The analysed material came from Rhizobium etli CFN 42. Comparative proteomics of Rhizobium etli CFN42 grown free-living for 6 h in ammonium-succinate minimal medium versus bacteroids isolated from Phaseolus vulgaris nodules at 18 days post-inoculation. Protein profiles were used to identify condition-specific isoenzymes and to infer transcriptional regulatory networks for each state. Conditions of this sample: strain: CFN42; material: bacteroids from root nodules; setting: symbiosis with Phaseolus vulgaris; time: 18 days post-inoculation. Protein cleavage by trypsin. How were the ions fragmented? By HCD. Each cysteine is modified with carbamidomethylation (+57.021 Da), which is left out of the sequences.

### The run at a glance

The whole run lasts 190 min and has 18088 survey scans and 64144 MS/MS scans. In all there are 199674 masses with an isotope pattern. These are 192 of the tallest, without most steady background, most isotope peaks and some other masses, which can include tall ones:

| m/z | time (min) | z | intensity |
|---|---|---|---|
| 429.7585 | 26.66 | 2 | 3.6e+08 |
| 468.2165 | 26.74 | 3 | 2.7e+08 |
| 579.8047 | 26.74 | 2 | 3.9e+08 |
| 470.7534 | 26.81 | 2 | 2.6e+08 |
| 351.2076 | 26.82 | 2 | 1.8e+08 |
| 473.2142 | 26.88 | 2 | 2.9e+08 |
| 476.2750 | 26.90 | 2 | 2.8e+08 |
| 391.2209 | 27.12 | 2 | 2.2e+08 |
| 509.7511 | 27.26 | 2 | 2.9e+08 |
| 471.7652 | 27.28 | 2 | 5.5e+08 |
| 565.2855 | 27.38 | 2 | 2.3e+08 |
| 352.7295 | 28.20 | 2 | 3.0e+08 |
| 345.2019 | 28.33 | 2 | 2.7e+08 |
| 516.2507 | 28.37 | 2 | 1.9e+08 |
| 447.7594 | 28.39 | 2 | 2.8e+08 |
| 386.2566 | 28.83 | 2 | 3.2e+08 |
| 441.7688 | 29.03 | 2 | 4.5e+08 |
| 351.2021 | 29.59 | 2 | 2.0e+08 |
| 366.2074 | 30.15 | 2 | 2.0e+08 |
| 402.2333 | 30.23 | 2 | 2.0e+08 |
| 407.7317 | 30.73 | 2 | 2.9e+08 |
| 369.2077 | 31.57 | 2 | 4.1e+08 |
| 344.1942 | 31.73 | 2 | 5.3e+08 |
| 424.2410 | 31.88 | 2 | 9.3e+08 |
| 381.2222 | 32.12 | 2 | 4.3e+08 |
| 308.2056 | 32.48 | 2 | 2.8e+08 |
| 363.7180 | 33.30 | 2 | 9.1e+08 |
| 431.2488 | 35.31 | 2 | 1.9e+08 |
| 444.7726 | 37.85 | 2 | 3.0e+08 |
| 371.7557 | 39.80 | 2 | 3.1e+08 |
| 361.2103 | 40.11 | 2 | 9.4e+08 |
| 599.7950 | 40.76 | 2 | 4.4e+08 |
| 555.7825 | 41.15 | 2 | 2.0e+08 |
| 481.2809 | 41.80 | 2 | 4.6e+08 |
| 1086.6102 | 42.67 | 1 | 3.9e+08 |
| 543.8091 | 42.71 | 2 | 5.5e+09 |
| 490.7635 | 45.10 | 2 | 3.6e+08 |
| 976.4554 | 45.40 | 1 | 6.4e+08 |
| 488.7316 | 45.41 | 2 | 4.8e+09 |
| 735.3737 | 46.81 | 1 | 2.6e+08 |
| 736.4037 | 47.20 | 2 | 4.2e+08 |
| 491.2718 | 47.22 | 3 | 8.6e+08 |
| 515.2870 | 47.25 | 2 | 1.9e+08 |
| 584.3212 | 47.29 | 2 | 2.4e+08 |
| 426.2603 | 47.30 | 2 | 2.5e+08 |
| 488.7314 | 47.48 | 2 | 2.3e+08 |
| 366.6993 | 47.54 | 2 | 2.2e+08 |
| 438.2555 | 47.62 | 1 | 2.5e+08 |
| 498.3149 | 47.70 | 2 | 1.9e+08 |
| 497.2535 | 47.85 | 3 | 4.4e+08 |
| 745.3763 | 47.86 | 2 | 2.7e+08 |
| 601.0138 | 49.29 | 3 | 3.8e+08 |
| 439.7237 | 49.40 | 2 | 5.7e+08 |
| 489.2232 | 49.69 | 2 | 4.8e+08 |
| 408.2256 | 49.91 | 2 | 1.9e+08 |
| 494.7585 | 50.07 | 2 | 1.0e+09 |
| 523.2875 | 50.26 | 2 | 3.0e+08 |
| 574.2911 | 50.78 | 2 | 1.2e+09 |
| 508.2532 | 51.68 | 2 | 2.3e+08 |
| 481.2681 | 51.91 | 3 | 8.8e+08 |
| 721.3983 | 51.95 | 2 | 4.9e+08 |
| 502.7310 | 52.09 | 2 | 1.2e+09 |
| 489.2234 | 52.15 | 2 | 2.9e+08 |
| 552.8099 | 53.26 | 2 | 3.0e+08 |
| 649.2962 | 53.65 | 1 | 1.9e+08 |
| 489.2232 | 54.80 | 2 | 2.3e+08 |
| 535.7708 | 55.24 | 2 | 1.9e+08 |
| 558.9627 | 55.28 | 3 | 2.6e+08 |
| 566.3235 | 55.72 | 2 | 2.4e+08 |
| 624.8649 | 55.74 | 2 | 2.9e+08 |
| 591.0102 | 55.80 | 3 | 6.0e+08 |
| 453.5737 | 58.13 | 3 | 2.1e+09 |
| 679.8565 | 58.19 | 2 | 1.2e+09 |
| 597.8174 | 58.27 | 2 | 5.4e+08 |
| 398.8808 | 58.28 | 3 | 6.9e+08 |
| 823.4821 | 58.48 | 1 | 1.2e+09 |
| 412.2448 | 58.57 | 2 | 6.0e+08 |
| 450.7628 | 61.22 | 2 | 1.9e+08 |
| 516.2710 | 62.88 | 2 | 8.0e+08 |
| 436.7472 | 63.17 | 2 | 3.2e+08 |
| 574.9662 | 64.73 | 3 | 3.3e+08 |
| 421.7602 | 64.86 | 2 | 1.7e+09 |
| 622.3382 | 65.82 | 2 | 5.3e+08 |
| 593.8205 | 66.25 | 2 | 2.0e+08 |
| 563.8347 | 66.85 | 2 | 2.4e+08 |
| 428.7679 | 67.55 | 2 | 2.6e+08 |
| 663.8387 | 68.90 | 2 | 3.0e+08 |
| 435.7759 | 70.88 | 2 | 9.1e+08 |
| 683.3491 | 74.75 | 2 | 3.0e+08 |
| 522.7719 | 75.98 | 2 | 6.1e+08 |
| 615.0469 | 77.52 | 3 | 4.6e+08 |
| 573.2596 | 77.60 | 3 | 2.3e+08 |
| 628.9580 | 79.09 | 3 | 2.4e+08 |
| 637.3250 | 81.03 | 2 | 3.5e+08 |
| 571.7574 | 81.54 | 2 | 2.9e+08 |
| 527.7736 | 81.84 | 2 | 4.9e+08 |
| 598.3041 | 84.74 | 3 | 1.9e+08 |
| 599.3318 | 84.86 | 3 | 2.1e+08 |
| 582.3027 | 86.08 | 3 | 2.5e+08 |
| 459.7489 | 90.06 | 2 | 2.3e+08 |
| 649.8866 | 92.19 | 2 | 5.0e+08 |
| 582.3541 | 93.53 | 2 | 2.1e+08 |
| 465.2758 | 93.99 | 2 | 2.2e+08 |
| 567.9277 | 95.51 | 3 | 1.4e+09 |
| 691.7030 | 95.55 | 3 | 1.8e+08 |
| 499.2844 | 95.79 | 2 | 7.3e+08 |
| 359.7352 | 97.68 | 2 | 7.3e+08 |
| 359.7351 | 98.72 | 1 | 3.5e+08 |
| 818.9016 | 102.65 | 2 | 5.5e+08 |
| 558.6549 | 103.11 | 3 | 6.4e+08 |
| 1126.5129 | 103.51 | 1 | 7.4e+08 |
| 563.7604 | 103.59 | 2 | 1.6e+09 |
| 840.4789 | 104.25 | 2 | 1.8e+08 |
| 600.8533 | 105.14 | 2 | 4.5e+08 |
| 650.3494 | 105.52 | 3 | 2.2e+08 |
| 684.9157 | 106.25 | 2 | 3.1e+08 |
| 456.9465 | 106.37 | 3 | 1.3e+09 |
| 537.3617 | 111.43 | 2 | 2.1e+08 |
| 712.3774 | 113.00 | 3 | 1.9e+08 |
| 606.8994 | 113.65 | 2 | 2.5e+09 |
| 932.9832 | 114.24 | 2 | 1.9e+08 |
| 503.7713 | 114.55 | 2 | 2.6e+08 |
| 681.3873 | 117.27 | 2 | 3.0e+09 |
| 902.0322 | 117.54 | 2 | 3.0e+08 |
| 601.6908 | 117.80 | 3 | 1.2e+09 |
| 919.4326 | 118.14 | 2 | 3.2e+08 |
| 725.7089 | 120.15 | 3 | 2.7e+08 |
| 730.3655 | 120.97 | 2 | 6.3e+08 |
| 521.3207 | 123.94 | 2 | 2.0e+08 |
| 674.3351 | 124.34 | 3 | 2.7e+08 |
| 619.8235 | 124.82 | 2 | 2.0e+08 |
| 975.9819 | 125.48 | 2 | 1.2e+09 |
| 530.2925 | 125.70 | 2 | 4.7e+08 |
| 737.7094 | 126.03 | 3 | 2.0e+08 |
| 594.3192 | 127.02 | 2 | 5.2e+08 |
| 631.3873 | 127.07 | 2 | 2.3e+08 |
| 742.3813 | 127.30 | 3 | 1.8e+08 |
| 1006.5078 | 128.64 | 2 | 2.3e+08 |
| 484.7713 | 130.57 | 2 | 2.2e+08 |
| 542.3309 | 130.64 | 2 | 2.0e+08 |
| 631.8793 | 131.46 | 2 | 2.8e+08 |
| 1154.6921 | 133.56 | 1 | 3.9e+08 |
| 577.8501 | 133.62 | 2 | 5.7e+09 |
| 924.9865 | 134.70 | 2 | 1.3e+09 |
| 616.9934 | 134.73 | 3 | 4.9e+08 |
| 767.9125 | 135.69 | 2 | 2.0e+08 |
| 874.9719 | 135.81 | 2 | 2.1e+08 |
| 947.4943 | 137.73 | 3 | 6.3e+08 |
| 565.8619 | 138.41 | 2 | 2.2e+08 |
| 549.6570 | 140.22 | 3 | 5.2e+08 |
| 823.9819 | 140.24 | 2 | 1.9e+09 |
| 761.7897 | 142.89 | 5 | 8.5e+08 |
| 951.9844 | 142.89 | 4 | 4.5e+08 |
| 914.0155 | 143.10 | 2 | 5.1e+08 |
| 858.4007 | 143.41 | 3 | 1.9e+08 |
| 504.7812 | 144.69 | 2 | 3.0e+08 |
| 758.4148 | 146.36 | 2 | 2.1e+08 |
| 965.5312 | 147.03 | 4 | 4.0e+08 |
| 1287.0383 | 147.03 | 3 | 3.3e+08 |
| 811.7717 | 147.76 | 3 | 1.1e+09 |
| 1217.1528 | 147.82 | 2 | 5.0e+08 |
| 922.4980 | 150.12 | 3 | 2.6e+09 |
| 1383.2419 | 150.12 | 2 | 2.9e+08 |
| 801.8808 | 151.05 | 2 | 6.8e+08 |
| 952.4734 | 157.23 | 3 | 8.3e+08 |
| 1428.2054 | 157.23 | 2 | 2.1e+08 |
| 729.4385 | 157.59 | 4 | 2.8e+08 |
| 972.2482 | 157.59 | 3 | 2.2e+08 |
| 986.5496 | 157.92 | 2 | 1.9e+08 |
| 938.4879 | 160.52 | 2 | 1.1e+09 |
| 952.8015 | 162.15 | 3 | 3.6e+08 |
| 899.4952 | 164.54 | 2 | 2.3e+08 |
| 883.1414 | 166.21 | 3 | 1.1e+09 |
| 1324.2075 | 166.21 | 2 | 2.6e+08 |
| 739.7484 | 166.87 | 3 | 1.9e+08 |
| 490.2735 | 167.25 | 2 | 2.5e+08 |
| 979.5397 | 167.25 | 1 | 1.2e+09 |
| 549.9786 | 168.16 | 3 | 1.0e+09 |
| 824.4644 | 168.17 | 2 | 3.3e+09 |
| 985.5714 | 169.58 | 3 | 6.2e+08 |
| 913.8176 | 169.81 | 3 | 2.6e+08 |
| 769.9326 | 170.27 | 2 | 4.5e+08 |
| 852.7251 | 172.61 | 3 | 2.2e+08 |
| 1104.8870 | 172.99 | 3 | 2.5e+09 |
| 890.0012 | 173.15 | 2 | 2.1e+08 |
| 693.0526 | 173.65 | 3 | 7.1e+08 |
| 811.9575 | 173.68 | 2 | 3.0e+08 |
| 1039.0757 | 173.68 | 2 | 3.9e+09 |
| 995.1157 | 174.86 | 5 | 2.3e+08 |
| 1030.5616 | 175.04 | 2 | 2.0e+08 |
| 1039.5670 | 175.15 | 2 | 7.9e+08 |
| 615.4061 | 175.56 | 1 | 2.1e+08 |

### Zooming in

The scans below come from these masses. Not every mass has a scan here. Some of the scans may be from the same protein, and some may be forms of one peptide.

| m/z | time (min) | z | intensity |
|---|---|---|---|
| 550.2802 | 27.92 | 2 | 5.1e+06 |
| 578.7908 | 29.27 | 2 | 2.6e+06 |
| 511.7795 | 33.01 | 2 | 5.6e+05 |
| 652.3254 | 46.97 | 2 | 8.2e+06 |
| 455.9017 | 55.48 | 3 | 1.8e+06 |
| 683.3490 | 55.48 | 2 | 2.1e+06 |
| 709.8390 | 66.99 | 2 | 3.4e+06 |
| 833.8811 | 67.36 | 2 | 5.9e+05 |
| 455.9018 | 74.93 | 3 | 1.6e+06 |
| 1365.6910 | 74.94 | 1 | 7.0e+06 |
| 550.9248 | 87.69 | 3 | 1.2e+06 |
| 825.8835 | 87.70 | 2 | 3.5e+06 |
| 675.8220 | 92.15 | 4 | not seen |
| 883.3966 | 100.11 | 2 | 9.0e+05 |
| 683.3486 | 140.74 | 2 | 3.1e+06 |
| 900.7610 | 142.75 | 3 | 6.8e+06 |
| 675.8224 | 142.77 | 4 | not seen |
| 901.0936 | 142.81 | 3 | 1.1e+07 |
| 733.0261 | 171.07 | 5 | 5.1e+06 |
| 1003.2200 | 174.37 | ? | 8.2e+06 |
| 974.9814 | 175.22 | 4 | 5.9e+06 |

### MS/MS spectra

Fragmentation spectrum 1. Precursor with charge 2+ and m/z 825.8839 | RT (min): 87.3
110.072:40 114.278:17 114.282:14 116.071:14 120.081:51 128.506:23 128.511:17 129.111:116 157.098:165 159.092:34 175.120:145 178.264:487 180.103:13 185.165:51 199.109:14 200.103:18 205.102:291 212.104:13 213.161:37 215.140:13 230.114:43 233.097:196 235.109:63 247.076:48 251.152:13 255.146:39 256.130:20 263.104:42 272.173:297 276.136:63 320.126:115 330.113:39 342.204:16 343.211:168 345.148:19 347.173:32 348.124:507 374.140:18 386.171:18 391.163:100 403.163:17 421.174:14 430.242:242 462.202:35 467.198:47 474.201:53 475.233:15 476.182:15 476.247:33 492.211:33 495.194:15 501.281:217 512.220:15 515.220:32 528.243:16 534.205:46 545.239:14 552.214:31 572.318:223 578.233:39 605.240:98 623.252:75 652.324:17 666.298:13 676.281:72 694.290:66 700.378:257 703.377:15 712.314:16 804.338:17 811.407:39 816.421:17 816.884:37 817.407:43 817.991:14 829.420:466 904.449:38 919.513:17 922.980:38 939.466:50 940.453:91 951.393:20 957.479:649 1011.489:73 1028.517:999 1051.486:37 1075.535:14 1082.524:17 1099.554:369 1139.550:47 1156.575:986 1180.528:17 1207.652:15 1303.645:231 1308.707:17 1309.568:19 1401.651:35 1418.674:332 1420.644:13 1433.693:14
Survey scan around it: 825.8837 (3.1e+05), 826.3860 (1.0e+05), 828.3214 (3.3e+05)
Proposed sequence: TMDFGAAQEQAASAPR
P(correct): 0.99
Assignments: 175.120 = y1, 272.173 = y2, 343.211 = y3, 430.242 = y4, 501.281 = y5, 572.318 = y6, 700.378 = y7, 829.420 = y8, 957.479 = y9, 1028.517 = y10, 1099.554 = y11, 1156.575 = y12, 1303.645 = y13, 652.324 = y13++, 1418.674 = y14, 233.097 = b2, 348.124 = b3, 495.194 = b4, 552.214 = b5, 623.252 = b6, 694.290 = b7, 951.393 = b9, 255.146 = y2-NH3, 811.407 = y8-H2O, 939.466 = y9-H2O, 940.453 = y9-NH3, 1011.489 = y10-NH3, 1082.524 = y11-NH3, 1139.550 = y12-NH3, 1401.651 = y14-NH3, 330.113 = b3-H2O, 534.205 = b5-H2O, 605.240 = b6-H2O, 676.281 = b7-H2O, 804.338 = b8-H2O, 205.102 = a2, 320.126 = a3, 467.198 = a4, 666.298 = a7, 816.884 = precursor-H2O++, 200.103 = int(AQ), 212.104 = int(AAS-H2O), 230.114 = int(AAS), 235.109 = int(DF-CO), 247.076 = int(MD), 256.130 = int(SAP), 263.104 = int(DF), 276.136 = int(FGA), 347.173 = int(FGAA), 386.171 = int(QEQ), 391.163 = int(DFGA), 120.081 = imm. F

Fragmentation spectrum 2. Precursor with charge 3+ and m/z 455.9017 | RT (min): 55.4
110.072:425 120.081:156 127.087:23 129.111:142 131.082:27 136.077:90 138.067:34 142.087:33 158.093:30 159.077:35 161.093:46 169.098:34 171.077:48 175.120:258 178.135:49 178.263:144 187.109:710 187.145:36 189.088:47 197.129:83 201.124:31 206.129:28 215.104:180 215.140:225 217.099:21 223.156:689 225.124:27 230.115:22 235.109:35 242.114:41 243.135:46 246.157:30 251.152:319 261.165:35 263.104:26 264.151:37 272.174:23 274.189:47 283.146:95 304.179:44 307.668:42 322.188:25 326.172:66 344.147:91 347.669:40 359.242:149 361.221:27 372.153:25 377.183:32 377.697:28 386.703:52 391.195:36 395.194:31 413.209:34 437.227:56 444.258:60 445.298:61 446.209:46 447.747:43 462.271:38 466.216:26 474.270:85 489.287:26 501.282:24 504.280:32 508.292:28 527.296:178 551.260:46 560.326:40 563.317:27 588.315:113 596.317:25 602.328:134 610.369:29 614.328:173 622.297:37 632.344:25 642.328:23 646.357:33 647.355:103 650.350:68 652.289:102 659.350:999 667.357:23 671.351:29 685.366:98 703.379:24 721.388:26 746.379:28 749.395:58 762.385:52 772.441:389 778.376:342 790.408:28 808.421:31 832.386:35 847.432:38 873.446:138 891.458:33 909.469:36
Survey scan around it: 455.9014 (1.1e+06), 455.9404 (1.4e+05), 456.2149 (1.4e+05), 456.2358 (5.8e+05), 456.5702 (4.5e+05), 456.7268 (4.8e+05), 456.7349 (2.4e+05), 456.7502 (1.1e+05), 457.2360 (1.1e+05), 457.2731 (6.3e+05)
Proposed sequence: DVEITSASTTSVR
P(correct): 0.99
Assignments: 175.120 = y1, 274.189 = y2, 361.221 = y3, 462.271 = y4, 563.317 = y5, 650.350 = y6, 721.388 = y7, 808.421 = y8, 909.469 = y9, 215.104 = b2, 344.147 = b3, 158.093 = y1-NH3, 444.258 = y4-H2O, 632.344 = y6-H2O, 703.379 = y7-H2O, 790.408 = y8-H2O, 891.458 = y9-H2O, 187.109 = a2

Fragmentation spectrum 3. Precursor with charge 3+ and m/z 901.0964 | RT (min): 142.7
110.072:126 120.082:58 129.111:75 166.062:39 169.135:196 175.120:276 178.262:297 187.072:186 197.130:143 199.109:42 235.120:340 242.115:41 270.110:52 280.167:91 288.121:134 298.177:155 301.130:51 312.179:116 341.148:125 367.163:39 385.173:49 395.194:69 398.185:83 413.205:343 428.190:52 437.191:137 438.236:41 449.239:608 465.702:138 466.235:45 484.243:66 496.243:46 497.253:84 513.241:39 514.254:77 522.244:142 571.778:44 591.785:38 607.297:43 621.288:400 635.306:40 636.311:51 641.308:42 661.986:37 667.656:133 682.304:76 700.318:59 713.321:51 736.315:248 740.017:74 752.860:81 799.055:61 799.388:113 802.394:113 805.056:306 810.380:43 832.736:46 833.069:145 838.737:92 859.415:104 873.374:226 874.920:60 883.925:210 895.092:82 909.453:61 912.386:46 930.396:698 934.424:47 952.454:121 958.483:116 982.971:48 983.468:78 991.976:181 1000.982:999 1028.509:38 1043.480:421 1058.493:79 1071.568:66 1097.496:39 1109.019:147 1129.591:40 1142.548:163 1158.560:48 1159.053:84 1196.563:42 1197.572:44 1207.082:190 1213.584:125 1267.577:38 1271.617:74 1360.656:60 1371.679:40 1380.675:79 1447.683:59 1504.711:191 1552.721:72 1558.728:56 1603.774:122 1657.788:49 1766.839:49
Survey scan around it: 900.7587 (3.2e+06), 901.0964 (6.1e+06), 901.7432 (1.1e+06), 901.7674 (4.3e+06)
Proposed sequence: ADTPVTDPHYVGSFAVLGHDGDHHR picked at isotope +1
P(correct): 0.99
Assignments: 175.120 = y1, 312.179 = y2, 449.239 = y3, 621.288 = y5, 736.315 = y6, 873.374 = y7, 437.191 = y7++, 930.396 = y8, 465.702 = y8++, 1043.480 = y9, 522.244 = y9++, 1142.548 = y10, 571.778 = y10++, 1213.584 = y11, 607.297 = y11++, 1360.656 = y12, 1447.683 = y13, 1504.711 = y14, 752.860 = y14++, 1603.774 = y15, 802.394 = y15++, 1766.839 = y16, 883.925 = y16++, 952.454 = y17++, 1000.982 = y18++, 1058.493 = y19++, 1109.019 = y20++, 1158.560 = y21++, 1207.082 = y22++, 805.056 = y22+++, 838.737 = y23+++, 187.072 = b2, 288.121 = b3, 385.173 = b4, 484.243 = b5, 700.318 = b7, 934.424 = b9, 1097.496 = b10, 1196.563 = b11, 1558.728 = b15, 1657.788 = b16, 428.190 = y7-H2O++, 912.386 = y8-H2O, 513.241 = y9-H2O++, 874.920 = y16-H2O++, 991.976 = y18-H2O++, 270.110 = b3-H2O, 367.163 = b4-H2O, 466.235 = b5-H2O, 682.304 = b7-H2O, 895.092 = precursor-NH3+++, 169.135 = int(PV-CO), 197.130 = int(PV), 199.109 = int(TP), 235.120 = int(PH), 280.167 = int(TPV-H2O), 298.177 = int(TPV), 301.130 = int(HY), 398.185 = int(PHY), 413.205 = int(DTPV), 497.253 = int(PHYV), 641.308 = int(PHYVGS), 110.072 = imm. H, 120.082 = imm. F, 1159.053 = y21++ 13C, 1197.572 = b11 13C

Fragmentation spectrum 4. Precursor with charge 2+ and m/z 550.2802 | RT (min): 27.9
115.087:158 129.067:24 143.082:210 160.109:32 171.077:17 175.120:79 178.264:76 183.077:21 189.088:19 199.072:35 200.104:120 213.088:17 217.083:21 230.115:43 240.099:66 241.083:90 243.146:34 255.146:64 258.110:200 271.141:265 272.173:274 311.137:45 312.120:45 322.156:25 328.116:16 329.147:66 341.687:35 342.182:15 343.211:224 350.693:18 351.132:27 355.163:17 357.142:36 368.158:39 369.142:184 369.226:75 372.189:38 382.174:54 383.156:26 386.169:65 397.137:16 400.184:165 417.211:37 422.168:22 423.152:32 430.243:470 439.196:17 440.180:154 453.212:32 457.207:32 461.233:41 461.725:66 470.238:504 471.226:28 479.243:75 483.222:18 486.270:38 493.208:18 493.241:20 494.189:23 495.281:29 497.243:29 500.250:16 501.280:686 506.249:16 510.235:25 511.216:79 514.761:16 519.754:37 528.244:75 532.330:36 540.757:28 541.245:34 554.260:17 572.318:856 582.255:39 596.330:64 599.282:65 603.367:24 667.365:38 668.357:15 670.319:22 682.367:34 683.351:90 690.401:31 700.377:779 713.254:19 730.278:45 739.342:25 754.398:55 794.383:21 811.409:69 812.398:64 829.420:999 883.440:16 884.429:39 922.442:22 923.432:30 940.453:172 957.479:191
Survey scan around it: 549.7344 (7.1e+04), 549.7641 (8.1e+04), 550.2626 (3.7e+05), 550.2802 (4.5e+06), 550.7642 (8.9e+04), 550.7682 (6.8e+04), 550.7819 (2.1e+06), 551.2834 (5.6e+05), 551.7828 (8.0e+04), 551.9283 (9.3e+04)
Against scan 1, the neutral mass is about 551.21 Da lighter. The peaks in common include scan 1's y2, y3, y4, y5, y6, y7, y8 and y9. Shifted by that mass: that scan's b7 to 143.082 (b2 here), b9 to 400.184 (b4 here).
Proposed sequence: AAQEQAASAPR
P(correct): 0.99
Assignments: 175.120 = y1, 272.173 = y2, 343.211 = y3, 430.243 = y4, 501.280 = y5, 572.318 = y6, 700.377 = y7, 350.693 = y7++, 829.420 = y8, 957.479 = y9, 479.243 = y9++, 514.761 = y10++, 143.082 = b2, 271.141 = b3, 400.184 = b4, 528.244 = b5, 599.282 = b6, 670.319 = b7, 255.146 = y2-NH3, 682.367 = y7-H2O, 683.351 = y7-NH3, 341.687 = y7-H2O++, 342.182 = y7-NH3++, 811.409 = y8-H2O, 812.398 = y8-NH3, 940.453 = y9-NH3, 470.238 = y9-H2O++, 506.249 = y10-NH3++, 382.174 = b4-H2O, 383.156 = b4-NH3, 510.235 = b5-H2O, 511.216 = b5-NH3, 582.255 = b6-NH3, 739.342 = b8-H2O, 115.087 = a2, 243.146 = a3, 372.189 = a4, 500.250 = a5, 200.104 = int(AQ), 230.115 = int(AAS), 240.099 = int(QE-H2O), 258.110 = int(QE), 311.137 = int(AQE-H2O), 329.147 = int(AQE), 368.158 = int(QEQ-H2O), 386.169 = int(QEQ), 457.207 = int(AQEQ)

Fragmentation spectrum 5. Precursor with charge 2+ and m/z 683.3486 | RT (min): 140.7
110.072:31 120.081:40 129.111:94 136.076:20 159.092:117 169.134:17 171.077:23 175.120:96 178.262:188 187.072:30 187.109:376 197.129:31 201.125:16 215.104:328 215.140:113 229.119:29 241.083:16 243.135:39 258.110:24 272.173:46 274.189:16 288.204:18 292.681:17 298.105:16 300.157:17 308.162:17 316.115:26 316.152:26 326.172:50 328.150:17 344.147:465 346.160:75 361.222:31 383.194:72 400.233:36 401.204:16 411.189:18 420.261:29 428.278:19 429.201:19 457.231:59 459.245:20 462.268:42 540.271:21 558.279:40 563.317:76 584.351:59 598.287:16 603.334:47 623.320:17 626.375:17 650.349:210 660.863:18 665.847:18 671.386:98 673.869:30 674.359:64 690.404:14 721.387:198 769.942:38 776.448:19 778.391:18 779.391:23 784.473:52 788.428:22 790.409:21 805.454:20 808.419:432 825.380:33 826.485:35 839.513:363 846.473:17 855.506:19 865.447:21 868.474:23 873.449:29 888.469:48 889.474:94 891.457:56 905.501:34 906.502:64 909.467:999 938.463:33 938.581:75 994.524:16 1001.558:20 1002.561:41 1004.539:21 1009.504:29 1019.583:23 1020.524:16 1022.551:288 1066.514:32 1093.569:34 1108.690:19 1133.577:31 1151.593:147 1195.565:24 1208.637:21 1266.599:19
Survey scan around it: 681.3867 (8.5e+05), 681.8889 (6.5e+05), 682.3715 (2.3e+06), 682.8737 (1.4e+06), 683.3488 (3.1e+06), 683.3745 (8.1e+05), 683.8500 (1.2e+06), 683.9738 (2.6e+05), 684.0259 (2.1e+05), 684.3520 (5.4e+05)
The same neutral mass as scan 2, at another charge, but 85 min later. Shared peaks include that scan's y2, y3, y4, y5, y6, y7, y8 and y9.
Proposed sequence: DVEITSASTTSVR
P(correct): 0.99
Assignments: 175.120 = y1, 274.189 = y2, 361.222 = y3, 462.268 = y4, 563.317 = y5, 650.349 = y6, 721.387 = y7, 808.419 = y8, 909.467 = y9, 1022.551 = y10, 1151.593 = y11, 215.104 = b2, 344.147 = b3, 457.231 = b4, 558.279 = b5, 790.409 = y8-H2O, 891.457 = y9-H2O, 1004.539 = y10-H2O, 1133.577 = y11-H2O, 540.271 = b5-H2O, 187.109 = a2, 316.152 = a3, 197.129 = int(IT-H2O), 215.140 = int(IT), 243.135 = int(EI)
Likely also present: DLSAHVSDIAGEAISPAGLAR, 3+, precursor 684.03. Ions: 229.119 = b2, 584.351 = y6, 623.320 = b6, 671.386 = y7, 784.473 = y8, 825.380 = b8, 855.506 = y9, 938.463 = b9, 1009.504 = b10, 1066.514 = b11, 1195.565 = b12, 1266.599 = b13

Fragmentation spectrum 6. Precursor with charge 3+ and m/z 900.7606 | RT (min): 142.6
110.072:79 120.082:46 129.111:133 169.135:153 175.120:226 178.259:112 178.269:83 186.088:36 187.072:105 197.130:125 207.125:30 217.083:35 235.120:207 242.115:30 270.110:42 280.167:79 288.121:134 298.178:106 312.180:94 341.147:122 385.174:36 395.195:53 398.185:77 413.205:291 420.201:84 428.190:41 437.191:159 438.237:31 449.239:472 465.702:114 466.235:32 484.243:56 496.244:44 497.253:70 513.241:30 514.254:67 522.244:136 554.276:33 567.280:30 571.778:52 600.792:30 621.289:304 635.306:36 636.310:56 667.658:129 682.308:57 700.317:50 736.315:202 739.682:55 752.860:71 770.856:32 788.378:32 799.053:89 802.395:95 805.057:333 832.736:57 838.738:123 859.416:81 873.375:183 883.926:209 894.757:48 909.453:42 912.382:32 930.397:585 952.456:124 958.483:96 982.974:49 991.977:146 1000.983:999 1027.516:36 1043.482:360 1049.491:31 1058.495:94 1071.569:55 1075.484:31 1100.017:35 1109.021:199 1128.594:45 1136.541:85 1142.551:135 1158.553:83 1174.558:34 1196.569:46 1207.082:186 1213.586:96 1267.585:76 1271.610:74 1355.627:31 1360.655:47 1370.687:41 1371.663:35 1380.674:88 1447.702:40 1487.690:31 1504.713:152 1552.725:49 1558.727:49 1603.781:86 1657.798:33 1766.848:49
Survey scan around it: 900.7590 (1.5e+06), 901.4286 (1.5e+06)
Proposed sequence: ADTPVTDPHYVGSFAVLGHDGDHHR
P(correct): 0.99
Assignments: 175.120 = y1, 312.180 = y2, 449.239 = y3, 621.289 = y5, 736.315 = y6, 873.375 = y7, 437.191 = y7++, 930.397 = y8, 465.702 = y8++, 1043.482 = y9, 522.244 = y9++, 1142.551 = y10, 571.778 = y10++, 1213.586 = y11, 1360.655 = y12, 1447.702 = y13, 1504.713 = y14, 752.860 = y14++, 1603.781 = y15, 802.395 = y15++, 1766.848 = y16, 883.926 = y16++, 952.456 = y17++, 1000.983 = y18++, 1058.495 = y19++, 1109.021 = y20++, 1158.553 = y21++, 1207.082 = y22++, 805.057 = y22+++, 838.738 = y23+++, 187.072 = b2, 288.121 = b3, 385.174 = b4, 484.243 = b5, 700.317 = b7, 1196.569 = b11, 1487.690 = b14, 1558.727 = b15, 1657.798 = b16, 428.190 = y7-H2O++, 912.382 = y8-H2O, 513.241 = y9-H2O++, 991.977 = y18-H2O++, 1049.491 = y19-H2O++, 1100.017 = y20-H2O++, 270.110 = b3-H2O, 466.235 = b5-H2O, 567.280 = b6-H2O, 682.308 = b7-H2O, 770.856 = b15-H2O++, 894.757 = precursor-H2O+++, 169.135 = int(PV-CO), 197.130 = int(PV), 207.125 = int(PH-CO), 217.083 = int(DT), 235.120 = int(PH), 280.167 = int(TPV-H2O), 298.178 = int(TPV), 398.185 = int(PHY), 413.205 = int(DTPV), 497.253 = int(PHYV), 554.276 = int(PHYVG), 110.072 = imm. H, 120.082 = imm. F

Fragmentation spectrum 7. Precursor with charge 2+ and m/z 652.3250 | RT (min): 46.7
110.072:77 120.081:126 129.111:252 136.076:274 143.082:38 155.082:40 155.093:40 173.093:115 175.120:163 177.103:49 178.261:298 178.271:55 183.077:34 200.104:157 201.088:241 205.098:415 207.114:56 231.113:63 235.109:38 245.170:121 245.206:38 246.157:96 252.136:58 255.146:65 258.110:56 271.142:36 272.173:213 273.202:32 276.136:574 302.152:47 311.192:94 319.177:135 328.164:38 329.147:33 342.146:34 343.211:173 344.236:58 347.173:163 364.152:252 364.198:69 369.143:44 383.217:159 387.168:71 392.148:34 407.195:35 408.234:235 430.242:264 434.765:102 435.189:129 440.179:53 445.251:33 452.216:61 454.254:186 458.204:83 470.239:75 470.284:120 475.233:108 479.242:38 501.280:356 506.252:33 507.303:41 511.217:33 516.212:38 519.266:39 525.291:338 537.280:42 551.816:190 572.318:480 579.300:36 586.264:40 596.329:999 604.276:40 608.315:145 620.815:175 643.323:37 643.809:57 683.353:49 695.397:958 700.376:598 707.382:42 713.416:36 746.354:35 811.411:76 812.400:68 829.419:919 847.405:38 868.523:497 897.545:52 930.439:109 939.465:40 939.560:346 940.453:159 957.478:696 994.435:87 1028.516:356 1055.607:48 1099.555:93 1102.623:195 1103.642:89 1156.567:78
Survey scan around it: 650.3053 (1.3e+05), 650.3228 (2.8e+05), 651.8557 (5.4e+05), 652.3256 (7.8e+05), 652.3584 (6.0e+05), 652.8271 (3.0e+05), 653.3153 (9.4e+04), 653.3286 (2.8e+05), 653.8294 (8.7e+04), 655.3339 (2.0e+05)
Against scan 4, the neutral mass is about 204.09 Da heavier. The peaks in common include scan 4's y3, y4, y5, y6, y7, y8, y9 and y9++. Moved by the same mass: scan 4's b2 to 347.173 (b4 here), b3 to 475.233 (b5 here), b4 to 604.276 (b6 here).
Proposed sequence: FGAAQEQAASAPR
P(correct): 0.99
Assignments: 175.120 = y1, 272.173 = y2, 343.211 = y3, 430.242 = y4, 501.280 = y5, 572.318 = y6, 700.376 = y7, 829.419 = y8, 957.478 = y9, 479.242 = y9++, 1028.516 = y10, 1099.555 = y11, 1156.567 = y12, 205.098 = b2, 276.136 = b3, 347.173 = b4, 475.233 = b5, 604.276 = b6, 255.146 = y2-NH3, 683.353 = y7-NH3, 811.411 = y8-H2O, 812.400 = y8-NH3, 939.465 = y9-H2O, 940.453 = y9-NH3, 470.239 = y9-H2O++, 506.252 = y10-NH3++, 458.204 = b5-NH3, 586.264 = b6-H2O, 177.103 = a2, 319.177 = a4, 643.323 = precursor-H2O++, 643.809 = precursor-NH3++, 143.082 = int(AA), 200.104 = int(AQ), 258.110 = int(QE), 271.142 = int(AAQ), 328.164 = int(GAAQ), 329.147 = int(AQE), 120.081 = imm. F

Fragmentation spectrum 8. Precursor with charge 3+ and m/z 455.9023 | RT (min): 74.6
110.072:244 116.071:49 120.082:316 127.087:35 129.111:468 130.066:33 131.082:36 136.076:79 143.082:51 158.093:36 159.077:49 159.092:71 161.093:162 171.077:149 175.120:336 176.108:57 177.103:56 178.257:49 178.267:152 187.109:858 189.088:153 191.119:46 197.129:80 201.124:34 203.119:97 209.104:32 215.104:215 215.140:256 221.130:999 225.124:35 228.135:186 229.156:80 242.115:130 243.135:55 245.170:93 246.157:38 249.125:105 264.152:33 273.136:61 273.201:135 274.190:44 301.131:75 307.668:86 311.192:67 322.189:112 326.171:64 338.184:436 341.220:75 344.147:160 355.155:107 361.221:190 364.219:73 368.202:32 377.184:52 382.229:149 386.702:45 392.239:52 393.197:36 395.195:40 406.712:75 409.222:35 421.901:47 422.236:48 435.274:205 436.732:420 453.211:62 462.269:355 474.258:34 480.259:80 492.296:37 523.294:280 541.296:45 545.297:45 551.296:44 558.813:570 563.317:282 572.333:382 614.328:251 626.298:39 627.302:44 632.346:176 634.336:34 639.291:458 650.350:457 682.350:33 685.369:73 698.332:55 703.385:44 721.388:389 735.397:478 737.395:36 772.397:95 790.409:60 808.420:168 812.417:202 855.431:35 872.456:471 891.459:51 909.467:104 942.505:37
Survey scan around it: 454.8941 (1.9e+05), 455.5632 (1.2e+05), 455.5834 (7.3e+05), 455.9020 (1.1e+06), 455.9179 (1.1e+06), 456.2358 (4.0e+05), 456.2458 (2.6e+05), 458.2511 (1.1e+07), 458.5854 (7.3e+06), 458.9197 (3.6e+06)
Same precursor as scan 2, but 19 min later. Recurring here: scan 2's y2, y3, y4, y5, y6, y7, y8 and y9.
Proposed sequence: DVEITSASTTSVR
P(correct): 0.99
Assignments: 175.120 = y1, 274.190 = y2, 361.221 = y3, 462.269 = y4, 563.317 = y5, 650.350 = y6, 721.388 = y7, 808.420 = y8, 909.467 = y9, 215.104 = b2, 344.147 = b3, 158.093 = y1-NH3, 790.409 = y8-H2O, 891.459 = y9-H2O, 627.302 = b6-H2O, 698.332 = b7-H2O, 187.109 = a2

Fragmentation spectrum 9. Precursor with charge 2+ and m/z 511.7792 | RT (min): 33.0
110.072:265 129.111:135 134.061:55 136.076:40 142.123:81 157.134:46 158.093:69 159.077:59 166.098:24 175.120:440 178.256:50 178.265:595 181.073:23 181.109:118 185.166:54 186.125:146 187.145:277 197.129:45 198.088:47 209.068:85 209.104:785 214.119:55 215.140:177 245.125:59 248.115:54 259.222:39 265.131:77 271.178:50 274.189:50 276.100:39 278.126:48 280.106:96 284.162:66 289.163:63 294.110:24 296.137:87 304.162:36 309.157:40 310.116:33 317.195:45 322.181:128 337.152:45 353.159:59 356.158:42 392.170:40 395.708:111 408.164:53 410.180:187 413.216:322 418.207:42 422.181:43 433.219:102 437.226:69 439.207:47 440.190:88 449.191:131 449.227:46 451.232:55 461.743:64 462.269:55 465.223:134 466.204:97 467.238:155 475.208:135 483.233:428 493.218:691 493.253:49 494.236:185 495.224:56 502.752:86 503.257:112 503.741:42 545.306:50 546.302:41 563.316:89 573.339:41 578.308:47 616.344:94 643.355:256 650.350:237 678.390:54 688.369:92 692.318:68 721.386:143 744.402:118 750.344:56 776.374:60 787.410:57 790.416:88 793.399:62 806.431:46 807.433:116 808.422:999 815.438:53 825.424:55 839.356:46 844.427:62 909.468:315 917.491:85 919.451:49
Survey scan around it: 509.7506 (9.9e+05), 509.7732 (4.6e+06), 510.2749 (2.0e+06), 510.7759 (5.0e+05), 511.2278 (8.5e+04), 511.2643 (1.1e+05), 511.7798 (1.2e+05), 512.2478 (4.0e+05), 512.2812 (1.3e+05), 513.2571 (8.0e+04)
Against scan 5, the neutral mass is about 343.14 Da lighter. The peaks in common include scan 5's y1, y2, y4, y5, y6, y7, y8 and y9. Shifted by that mass: that scan's b5 to 215.140 (b2 here).
Proposed sequence: ITSASTTSVR
P(correct): 0.99
Assignments: 175.120 = y1, 274.189 = y2, 462.269 = y4, 563.316 = y5, 650.350 = y6, 721.386 = y7, 808.422 = y8, 909.468 = y9, 215.140 = b2, 158.093 = y1-NH3, 545.306 = y5-H2O, 790.416 = y8-H2O, 395.708 = y8-H2O++, 197.129 = b2-H2O, 284.162 = b3-H2O, 187.145 = a2

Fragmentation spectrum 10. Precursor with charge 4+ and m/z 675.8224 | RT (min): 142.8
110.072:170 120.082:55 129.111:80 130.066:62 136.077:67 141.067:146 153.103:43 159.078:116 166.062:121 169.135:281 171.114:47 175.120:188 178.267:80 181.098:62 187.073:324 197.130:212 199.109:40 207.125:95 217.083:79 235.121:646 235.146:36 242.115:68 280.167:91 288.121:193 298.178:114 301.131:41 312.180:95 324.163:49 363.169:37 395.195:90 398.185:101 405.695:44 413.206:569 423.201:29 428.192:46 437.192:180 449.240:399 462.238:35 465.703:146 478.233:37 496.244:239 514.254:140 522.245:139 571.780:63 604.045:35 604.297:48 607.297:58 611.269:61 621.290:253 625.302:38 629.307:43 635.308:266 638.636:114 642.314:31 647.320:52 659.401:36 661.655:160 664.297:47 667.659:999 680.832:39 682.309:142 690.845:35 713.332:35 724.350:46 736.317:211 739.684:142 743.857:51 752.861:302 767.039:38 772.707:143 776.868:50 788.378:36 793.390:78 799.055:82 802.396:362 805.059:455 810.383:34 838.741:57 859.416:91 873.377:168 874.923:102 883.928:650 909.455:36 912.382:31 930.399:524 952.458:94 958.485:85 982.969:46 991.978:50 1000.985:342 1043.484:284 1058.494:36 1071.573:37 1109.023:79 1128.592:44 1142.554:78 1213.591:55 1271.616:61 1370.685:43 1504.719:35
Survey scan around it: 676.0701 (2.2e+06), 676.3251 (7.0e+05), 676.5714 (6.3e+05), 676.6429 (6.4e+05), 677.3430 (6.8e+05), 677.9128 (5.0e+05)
Same neutral mass as scan 6, at another charge and at about the same time. Shared peaks include scan 6's y15++, y16++, y17++, y18++, y19++, y20++, y22+++ and y23+++.
Proposed sequence: ADTPVTDPHYVGSFAVLGHDGDHHR
P(correct): 0.99
Assignments: 175.120 = y1, 312.180 = y2, 449.240 = y3, 621.290 = y5, 736.317 = y6, 873.377 = y7, 437.192 = y7++, 930.399 = y8, 465.703 = y8++, 1043.484 = y9, 522.245 = y9++, 1142.554 = y10, 571.780 = y10++, 1213.591 = y11, 607.297 = y11++, 680.832 = y12++, 724.350 = y13++, 1504.719 = y14, 752.861 = y14++, 802.396 = y15++, 883.928 = y16++, 952.458 = y17++, 635.308 = y17+++, 1000.985 = y18++, 667.659 = y18+++, 1058.494 = y19++, 1109.023 = y20++, 739.684 = y20+++, 772.707 = y21+++, 805.059 = y22+++, 604.045 = y22++++, 838.741 = y23+++, 629.307 = y23++++, 187.073 = b2, 288.121 = b3, 912.382 = y8-H2O, 743.857 = y14-H2O++, 793.390 = y15-H2O++, 874.923 = y16-H2O++, 991.978 = y18-H2O++, 682.309 = b7-H2O, 159.078 = a2, 169.135 = int(PV-CO), 171.114 = int(AV), 181.098 = int(TP-H2O), 197.130 = int(PV), 199.109 = int(TP), 207.125 = int(PH-CO), 217.083 = int(DT), 235.121 = int(PH), 280.167 = int(TPV-H2O), 298.178 = int(TPV), 301.131 = int(HY), 363.169 = int(GSFA), 398.185 = int(PHY), 413.206 = int(DTPV), 423.201 = int(LGHD), 647.320 = int(PVTDPH), 110.072 = imm. H, 120.082 = imm. F, 136.077 = imm. Y, 604.297 = y22++++ 13C

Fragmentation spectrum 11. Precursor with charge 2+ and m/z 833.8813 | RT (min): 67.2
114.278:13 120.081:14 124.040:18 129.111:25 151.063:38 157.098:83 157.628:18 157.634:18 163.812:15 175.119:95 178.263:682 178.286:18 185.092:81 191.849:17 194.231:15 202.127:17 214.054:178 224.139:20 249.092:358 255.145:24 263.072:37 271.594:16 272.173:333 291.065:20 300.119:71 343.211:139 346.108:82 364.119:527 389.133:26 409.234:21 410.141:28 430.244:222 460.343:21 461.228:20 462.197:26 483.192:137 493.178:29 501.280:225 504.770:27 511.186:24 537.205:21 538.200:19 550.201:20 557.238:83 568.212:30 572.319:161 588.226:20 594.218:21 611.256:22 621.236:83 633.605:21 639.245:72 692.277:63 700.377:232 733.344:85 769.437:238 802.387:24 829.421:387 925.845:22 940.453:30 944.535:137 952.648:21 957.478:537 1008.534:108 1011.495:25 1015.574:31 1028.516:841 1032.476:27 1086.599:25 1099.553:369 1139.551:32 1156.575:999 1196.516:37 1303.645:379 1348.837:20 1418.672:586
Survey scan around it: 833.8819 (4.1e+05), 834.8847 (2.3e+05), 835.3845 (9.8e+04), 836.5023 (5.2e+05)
Compared with scan 1, the neutral mass is about 15.99 Da heavier. Recurring here: scan 1's y7, y8, y9, y10, y11, y12, y13 and y14. Moved by the same mass: that scan's b2 to 249.092, b3 to 364.119, b4 to 511.186, b5 to 568.212, b6 to 639.245.
Proposed sequence: TM[+15.9949]DFGAAQEQAASAPR
P(correct): 0.99
Assignments: 175.119 = y1, 272.173 = y2, 343.211 = y3, 430.244 = y4, 501.280 = y5, 572.319 = y6, 700.377 = y7, 829.421 = y8, 957.478 = y9, 1028.516 = y10, 1099.553 = y11, 1156.575 = y12, 1303.645 = y13, 1418.672 = y14, 249.092 = b2, 364.119 = b3, 511.186 = b4, 568.212 = b5, 639.245 = b6, 255.145 = y2-NH3, 940.453 = y9-NH3, 1011.495 = y10-NH3, 1139.551 = y12-NH3, 185.092 = b2-CH4SO, 300.119 = b3-CH4SO, 346.108 = b3-H2O, 493.178 = b4-H2O, 550.201 = b5-H2O, 621.236 = b6-H2O, 692.277 = b7-H2O, 483.192 = a4, 611.256 = a6, 263.072 = int(M[+15.9949]D), 410.141 = int(M[+15.9949]DF), 120.081 = imm. F

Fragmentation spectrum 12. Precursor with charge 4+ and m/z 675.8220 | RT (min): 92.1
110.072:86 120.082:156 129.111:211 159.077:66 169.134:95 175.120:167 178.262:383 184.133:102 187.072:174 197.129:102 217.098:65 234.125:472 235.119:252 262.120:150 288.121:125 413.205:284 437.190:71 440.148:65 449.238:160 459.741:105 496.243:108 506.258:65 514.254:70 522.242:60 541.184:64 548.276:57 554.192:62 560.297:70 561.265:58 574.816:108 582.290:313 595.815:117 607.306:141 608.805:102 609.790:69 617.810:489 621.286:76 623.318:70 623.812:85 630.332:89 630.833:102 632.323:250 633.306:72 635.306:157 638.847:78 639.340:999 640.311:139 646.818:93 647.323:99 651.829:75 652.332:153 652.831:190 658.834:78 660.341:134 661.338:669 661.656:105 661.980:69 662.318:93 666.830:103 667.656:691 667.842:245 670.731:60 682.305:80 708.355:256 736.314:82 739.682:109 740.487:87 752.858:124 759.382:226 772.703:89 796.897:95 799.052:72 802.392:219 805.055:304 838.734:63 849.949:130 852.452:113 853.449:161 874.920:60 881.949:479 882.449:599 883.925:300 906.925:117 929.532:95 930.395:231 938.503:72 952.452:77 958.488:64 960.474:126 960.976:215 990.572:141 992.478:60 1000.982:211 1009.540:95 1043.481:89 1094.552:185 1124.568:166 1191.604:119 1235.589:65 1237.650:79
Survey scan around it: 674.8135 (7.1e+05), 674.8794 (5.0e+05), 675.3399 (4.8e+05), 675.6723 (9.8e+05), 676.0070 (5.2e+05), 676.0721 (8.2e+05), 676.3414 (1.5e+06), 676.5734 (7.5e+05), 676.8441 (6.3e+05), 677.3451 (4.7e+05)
Same neutral mass as scan 6, in a different charge state, but 50 min earlier. Shared peaks include that scan's y9++, y14++, y15++, y16++, y17++, y18++, y22+++ and y23+++.
Proposed sequence: ADTPVTDPHYVGSFAVLGHDGDHHR
P(correct): 0.99
Assignments: 175.120 = y1, 449.238 = y3, 621.286 = y5, 736.314 = y6, 437.190 = y7++, 930.395 = y8, 1043.481 = y9, 522.242 = y9++, 752.858 = y14++, 802.392 = y15++, 883.925 = y16++, 952.452 = y17++, 635.306 = y17+++, 1000.982 = y18++, 667.656 = y18+++, 739.682 = y20+++, 772.703 = y21+++, 805.055 = y22+++, 838.734 = y23+++, 187.072 = b2, 288.121 = b3, 874.920 = y16-H2O++, 682.305 = b7-H2O, 159.077 = a2, 413.205 = int(DTPV), 110.072 = imm. H, 120.082 = imm. F

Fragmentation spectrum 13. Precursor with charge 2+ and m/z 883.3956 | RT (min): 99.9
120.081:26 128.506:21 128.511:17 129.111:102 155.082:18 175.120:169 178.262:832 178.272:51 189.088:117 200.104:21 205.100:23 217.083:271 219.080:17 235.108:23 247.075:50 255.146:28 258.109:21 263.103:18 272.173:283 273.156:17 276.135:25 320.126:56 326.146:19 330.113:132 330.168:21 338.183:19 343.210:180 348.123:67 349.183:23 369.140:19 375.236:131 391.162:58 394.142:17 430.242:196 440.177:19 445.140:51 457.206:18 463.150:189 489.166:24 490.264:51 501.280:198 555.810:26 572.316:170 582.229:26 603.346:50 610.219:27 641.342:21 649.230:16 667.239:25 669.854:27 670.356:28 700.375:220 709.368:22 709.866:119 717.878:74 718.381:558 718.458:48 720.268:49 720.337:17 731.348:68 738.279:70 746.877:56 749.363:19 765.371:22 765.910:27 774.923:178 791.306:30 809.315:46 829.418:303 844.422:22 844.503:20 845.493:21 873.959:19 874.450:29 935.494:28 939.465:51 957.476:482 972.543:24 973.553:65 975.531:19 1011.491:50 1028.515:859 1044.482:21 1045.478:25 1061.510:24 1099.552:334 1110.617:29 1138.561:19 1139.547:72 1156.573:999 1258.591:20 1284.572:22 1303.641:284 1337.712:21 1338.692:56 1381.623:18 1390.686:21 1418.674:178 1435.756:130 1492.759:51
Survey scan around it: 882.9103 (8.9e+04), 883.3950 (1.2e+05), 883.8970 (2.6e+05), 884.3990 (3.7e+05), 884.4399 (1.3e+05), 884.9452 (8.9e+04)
Relative to scan 1, the neutral mass is about 115.02 Da heavier. The peaks in common include that scan's y7, y8, y9, y10, y11, y12, y13 and y14. Moved by the same mass: that scan's b2 to 348.123 (b3 here), b3 to 463.150 (b4 here), b4 to 610.219 (b5 here), b5 to 667.239 (b6 here), b6 to 738.279 (b7 here).
Proposed sequence: DTMDFGAAQEQAASAPR
P(correct): 0.99
Assignments: 175.120 = y1, 272.173 = y2, 343.210 = y3, 430.242 = y4, 501.280 = y5, 572.316 = y6, 700.375 = y7, 829.418 = y8, 957.476 = y9, 1028.515 = y10, 1099.552 = y11, 1156.573 = y12, 1303.641 = y13, 1418.674 = y14, 217.083 = b2, 348.123 = b3, 463.150 = b4, 610.219 = b5, 667.239 = b6, 738.279 = b7, 809.315 = b8, 255.146 = y2-NH3, 939.465 = y9-H2O, 1011.491 = y10-NH3, 1138.561 = y12-H2O, 1139.547 = y12-NH3, 330.113 = b3-H2O, 445.140 = b4-H2O, 649.230 = b6-H2O, 720.268 = b7-H2O, 791.306 = b8-H2O, 189.088 = a2, 320.126 = a3, 582.229 = a5, 200.104 = int(AQ), 205.100 = int(FG), 219.080 = int(MD-CO), 235.108 = int(DF-CO), 247.075 = int(MD), 258.109 = int(QE), 263.103 = int(DF), 276.135 = int(FGA), 391.162 = int(DFGA), 394.142 = int(MDF), 457.206 = int(AQEQ), 120.081 = imm. F

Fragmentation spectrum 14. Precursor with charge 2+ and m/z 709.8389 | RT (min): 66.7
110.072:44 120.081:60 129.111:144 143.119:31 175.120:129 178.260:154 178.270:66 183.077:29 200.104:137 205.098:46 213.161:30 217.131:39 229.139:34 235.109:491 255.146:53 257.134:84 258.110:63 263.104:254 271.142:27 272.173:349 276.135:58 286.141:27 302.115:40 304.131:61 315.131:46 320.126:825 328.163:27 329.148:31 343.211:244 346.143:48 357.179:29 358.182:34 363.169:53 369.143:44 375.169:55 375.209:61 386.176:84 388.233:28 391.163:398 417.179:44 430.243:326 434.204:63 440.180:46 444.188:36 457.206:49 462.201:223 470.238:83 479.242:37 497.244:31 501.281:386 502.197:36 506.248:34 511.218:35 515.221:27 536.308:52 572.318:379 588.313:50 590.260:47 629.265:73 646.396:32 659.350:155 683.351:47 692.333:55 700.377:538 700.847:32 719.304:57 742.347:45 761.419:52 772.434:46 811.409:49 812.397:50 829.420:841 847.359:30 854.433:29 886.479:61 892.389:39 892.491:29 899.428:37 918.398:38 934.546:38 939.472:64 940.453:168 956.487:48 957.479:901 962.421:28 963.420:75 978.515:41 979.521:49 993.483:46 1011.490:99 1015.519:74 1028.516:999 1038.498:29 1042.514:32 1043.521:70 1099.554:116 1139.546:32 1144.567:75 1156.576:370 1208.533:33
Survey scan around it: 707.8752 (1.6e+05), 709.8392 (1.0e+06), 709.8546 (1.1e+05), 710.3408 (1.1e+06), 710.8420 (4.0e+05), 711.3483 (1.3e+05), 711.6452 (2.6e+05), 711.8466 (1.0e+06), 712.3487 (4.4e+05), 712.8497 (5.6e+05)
Relative to scan 7, this peptide measures about 115.03 Da heavier. The peaks in common include scan 7's y6, y7, y8, y9, y9++, y10, y11 and y12. Shifted by that mass: scan 7's b2 to 320.126 (b3 here), b3 to 391.163 (b4 here), b4 to 462.201 (b5 here), b5 to 590.260 (b6 here), b6 to 719.304 (b7 here).
Proposed sequence: DFGAAQEQAASAPR
P(correct): 0.99
Assignments: 175.120 = y1, 272.173 = y2, 343.211 = y3, 430.243 = y4, 501.281 = y5, 572.318 = y6, 700.377 = y7, 829.420 = y8, 957.479 = y9, 479.242 = y9++, 1028.516 = y10, 1099.554 = y11, 1156.576 = y12, 263.104 = b2, 320.126 = b3, 391.163 = b4, 462.201 = b5, 590.260 = b6, 719.304 = b7, 847.359 = b8, 918.398 = b9, 255.146 = y2-NH3, 683.351 = y7-NH3, 811.409 = y8-H2O, 812.397 = y8-NH3, 939.472 = y9-H2O, 940.453 = y9-NH3, 470.238 = y9-H2O++, 1011.490 = y10-NH3, 506.248 = y10-NH3++, 1139.546 = y12-NH3, 302.115 = b3-H2O, 444.188 = b5-H2O, 235.109 = a2, 363.169 = a4, 434.204 = a5, 200.104 = int(AQ), 205.098 = int(FG), 258.110 = int(QE), 271.142 = int(AAQ), 276.135 = int(FGA), 328.163 = int(GAAQ), 329.148 = int(AQE), 457.206 = int(AQEQ), 120.081 = imm. F

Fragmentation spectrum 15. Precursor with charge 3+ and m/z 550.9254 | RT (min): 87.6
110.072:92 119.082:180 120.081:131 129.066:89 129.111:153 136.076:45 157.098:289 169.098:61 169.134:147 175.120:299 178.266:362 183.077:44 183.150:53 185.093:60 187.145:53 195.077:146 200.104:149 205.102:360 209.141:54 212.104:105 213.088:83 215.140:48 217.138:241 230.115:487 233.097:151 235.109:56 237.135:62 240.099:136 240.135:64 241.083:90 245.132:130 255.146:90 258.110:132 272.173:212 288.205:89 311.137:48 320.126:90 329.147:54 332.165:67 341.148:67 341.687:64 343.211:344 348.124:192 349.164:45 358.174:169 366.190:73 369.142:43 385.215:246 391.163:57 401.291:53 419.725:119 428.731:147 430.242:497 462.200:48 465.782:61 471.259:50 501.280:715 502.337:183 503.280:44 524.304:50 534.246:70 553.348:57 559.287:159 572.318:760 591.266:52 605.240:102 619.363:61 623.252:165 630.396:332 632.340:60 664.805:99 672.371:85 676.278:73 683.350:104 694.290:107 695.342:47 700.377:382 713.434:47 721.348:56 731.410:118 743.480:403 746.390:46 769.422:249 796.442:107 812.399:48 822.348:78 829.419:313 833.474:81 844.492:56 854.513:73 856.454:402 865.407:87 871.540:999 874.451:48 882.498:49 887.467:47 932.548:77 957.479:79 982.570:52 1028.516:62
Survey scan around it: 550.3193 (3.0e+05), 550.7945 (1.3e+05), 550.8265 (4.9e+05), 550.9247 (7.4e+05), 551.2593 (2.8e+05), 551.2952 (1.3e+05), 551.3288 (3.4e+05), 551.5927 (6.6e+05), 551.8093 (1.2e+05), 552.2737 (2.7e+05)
The same neutral mass as scan 1, at another charge and at about the same time. The peaks in common include scan 1's y3, y4, y5, y6, y7, y8, y9 and y10.
Proposed sequence: TMDFGAAQEQAASAPR
P(correct): 0.99
Assignments: 175.120 = y1, 272.173 = y2, 343.211 = y3, 430.242 = y4, 501.280 = y5, 572.318 = y6, 700.377 = y7, 829.419 = y8, 957.479 = y9, 1028.516 = y10, 233.097 = b2, 348.124 = b3, 623.252 = b6, 694.290 = b7, 822.348 = b8, 255.146 = y2-NH3, 683.350 = y7-NH3, 341.687 = y7-H2O++, 812.399 = y8-NH3, 605.240 = b6-H2O, 676.278 = b7-H2O, 205.102 = a2, 320.126 = a3, 200.104 = int(GAA), 212.104 = int(AAS-H2O), 230.115 = int(AAS), 311.137 = int(AQE-H2O), 329.147 = int(AQE), 358.174 = int(QAAS), 391.163 = int(DFGA), 120.081 = imm. F

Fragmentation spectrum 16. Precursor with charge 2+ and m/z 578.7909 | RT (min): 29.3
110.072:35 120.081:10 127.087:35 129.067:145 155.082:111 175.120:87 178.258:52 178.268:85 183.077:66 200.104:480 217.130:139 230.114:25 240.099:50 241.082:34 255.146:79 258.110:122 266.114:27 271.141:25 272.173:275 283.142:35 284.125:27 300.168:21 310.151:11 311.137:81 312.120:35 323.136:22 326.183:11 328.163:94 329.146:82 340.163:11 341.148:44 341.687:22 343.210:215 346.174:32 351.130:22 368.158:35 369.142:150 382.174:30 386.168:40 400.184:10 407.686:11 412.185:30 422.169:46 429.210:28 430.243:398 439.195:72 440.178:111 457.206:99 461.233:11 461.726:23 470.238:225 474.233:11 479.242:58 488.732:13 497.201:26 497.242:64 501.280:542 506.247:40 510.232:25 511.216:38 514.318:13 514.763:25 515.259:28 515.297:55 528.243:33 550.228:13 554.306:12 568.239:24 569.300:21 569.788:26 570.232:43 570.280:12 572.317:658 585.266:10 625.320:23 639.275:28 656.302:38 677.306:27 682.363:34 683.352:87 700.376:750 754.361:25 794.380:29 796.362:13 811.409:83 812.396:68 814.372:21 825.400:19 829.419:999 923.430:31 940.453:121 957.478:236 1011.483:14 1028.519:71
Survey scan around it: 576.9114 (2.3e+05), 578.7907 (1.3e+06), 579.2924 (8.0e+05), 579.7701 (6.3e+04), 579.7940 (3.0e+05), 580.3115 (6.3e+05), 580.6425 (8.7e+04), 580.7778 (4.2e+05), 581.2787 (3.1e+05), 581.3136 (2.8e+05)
Compared with scan 4, this peptide measures about 57.02 Da heavier. Recurring here: scan 4's y4, y5, y6, y7, y8, y9, y9++ and y10++. Shifted by that mass: scan 4's b2 to 200.104 (b3 here), b3 to 328.163 (b4 here), b4 to 457.206 (b5 here), b5 to 585.266 (b6 here), b6 to 656.302 (b7 here).
Proposed sequence: GAAQEQAASAPR
P(correct): 0.99
Assignments: 175.120 = y1, 272.173 = y2, 343.210 = y3, 430.243 = y4, 501.280 = y5, 572.317 = y6, 700.376 = y7, 829.419 = y8, 957.478 = y9, 479.242 = y9++, 1028.519 = y10, 514.763 = y10++, 129.067 = b2, 200.104 = b3, 328.163 = b4, 457.206 = b5, 585.266 = b6, 656.302 = b7, 814.372 = b9, 255.146 = y2-NH3, 326.183 = y3-NH3, 554.306 = y6-H2O, 682.363 = y7-H2O, 683.352 = y7-NH3, 341.687 = y7-H2O++, 811.409 = y8-H2O, 812.396 = y8-NH3, 940.453 = y9-NH3, 470.238 = y9-H2O++, 1011.483 = y10-NH3, 506.247 = y10-NH3++, 310.151 = b4-H2O, 311.137 = b4-NH3, 439.195 = b5-H2O, 440.178 = b5-NH3, 568.239 = b6-NH3, 639.275 = b7-NH3, 796.362 = b9-H2O, 300.168 = a4, 429.210 = a5, 569.788 = precursor-H2O++, 570.280 = precursor-NH3++, 230.114 = int(AAS), 240.099 = int(QE-H2O), 258.110 = int(QE), 271.141 = int(AAQ), 329.146 = int(AQE), 368.158 = int(QEQ-H2O), 386.168 = int(QEQ), 400.184 = int(AAQE)

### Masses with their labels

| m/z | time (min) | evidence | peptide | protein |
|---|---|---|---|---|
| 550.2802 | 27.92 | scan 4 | AAQEQAASAPR | Monophenol monooxygenase protein (Q8KIL0) |
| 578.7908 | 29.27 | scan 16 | GAAQEQAASAPR | Monophenol monooxygenase protein (Q8KIL0) |
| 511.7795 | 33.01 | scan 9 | ITSASTTSVR | Monophenol monooxygenase protein (Q8KIL0) |
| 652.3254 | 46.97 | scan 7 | FGAAQEQAASAPR | Monophenol monooxygenase protein (Q8KIL0) |
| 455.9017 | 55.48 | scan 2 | DVEITSASTTSVR | Monophenol monooxygenase protein (Q8KIL0) |
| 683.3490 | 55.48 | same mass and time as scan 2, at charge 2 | DVEITSASTTSVR | Monophenol monooxygenase protein (Q8KIL0) |
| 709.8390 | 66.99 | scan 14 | DFGAAQEQAASAPR | Monophenol monooxygenase protein (Q8KIL0) |
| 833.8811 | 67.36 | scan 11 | TM[+15.9949]DFGAAQEQAASAPR | Monophenol monooxygenase protein (Q8KIL0) |
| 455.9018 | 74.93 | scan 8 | DVEITSASTTSVR | Monophenol monooxygenase protein (Q8KIL0) |
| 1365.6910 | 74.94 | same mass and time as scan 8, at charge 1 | DVEITSASTTSVR | Monophenol monooxygenase protein (Q8KIL0) |
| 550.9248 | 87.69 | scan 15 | TMDFGAAQEQAASAPR | Monophenol monooxygenase protein (Q8KIL0) |
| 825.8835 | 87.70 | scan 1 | TMDFGAAQEQAASAPR | Monophenol monooxygenase protein (Q8KIL0) |
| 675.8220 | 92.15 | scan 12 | ADTPVTDPHYVGSFAVLGHDGDHHR | Monophenol monooxygenase protein (Q8KIL0) |
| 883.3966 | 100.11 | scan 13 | DTMDFGAAQEQAASAPR | Monophenol monooxygenase protein (Q8KIL0) |
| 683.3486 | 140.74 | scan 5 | DVEITSASTTSVR | Monophenol monooxygenase protein (Q8KIL0) |
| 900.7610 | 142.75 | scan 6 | ADTPVTDPHYVGSFAVLGHDGDHHR | Monophenol monooxygenase protein (Q8KIL0) |
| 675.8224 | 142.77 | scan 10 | ADTPVTDPHYVGSFAVLGHDGDHHR | Monophenol monooxygenase protein (Q8KIL0) |
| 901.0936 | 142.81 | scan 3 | ADTPVTDPHYVGSFAVLGHDGDHHR picked at isotope +1 | Monophenol monooxygenase protein (Q8KIL0) |
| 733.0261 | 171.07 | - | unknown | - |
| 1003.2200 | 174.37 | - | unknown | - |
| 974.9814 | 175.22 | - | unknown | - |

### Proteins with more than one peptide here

- Scans 1, 2, 3, 4, 5, 6, 7, 8, 9, 10, 11, 12, 13, 14, 15 and 16: 9 peptides of Monophenol monooxygenase protein (RHE_PD00076, Q8KIL0). These scans cover residues 484-500, 507-519 and 529-553 of its 609 residues.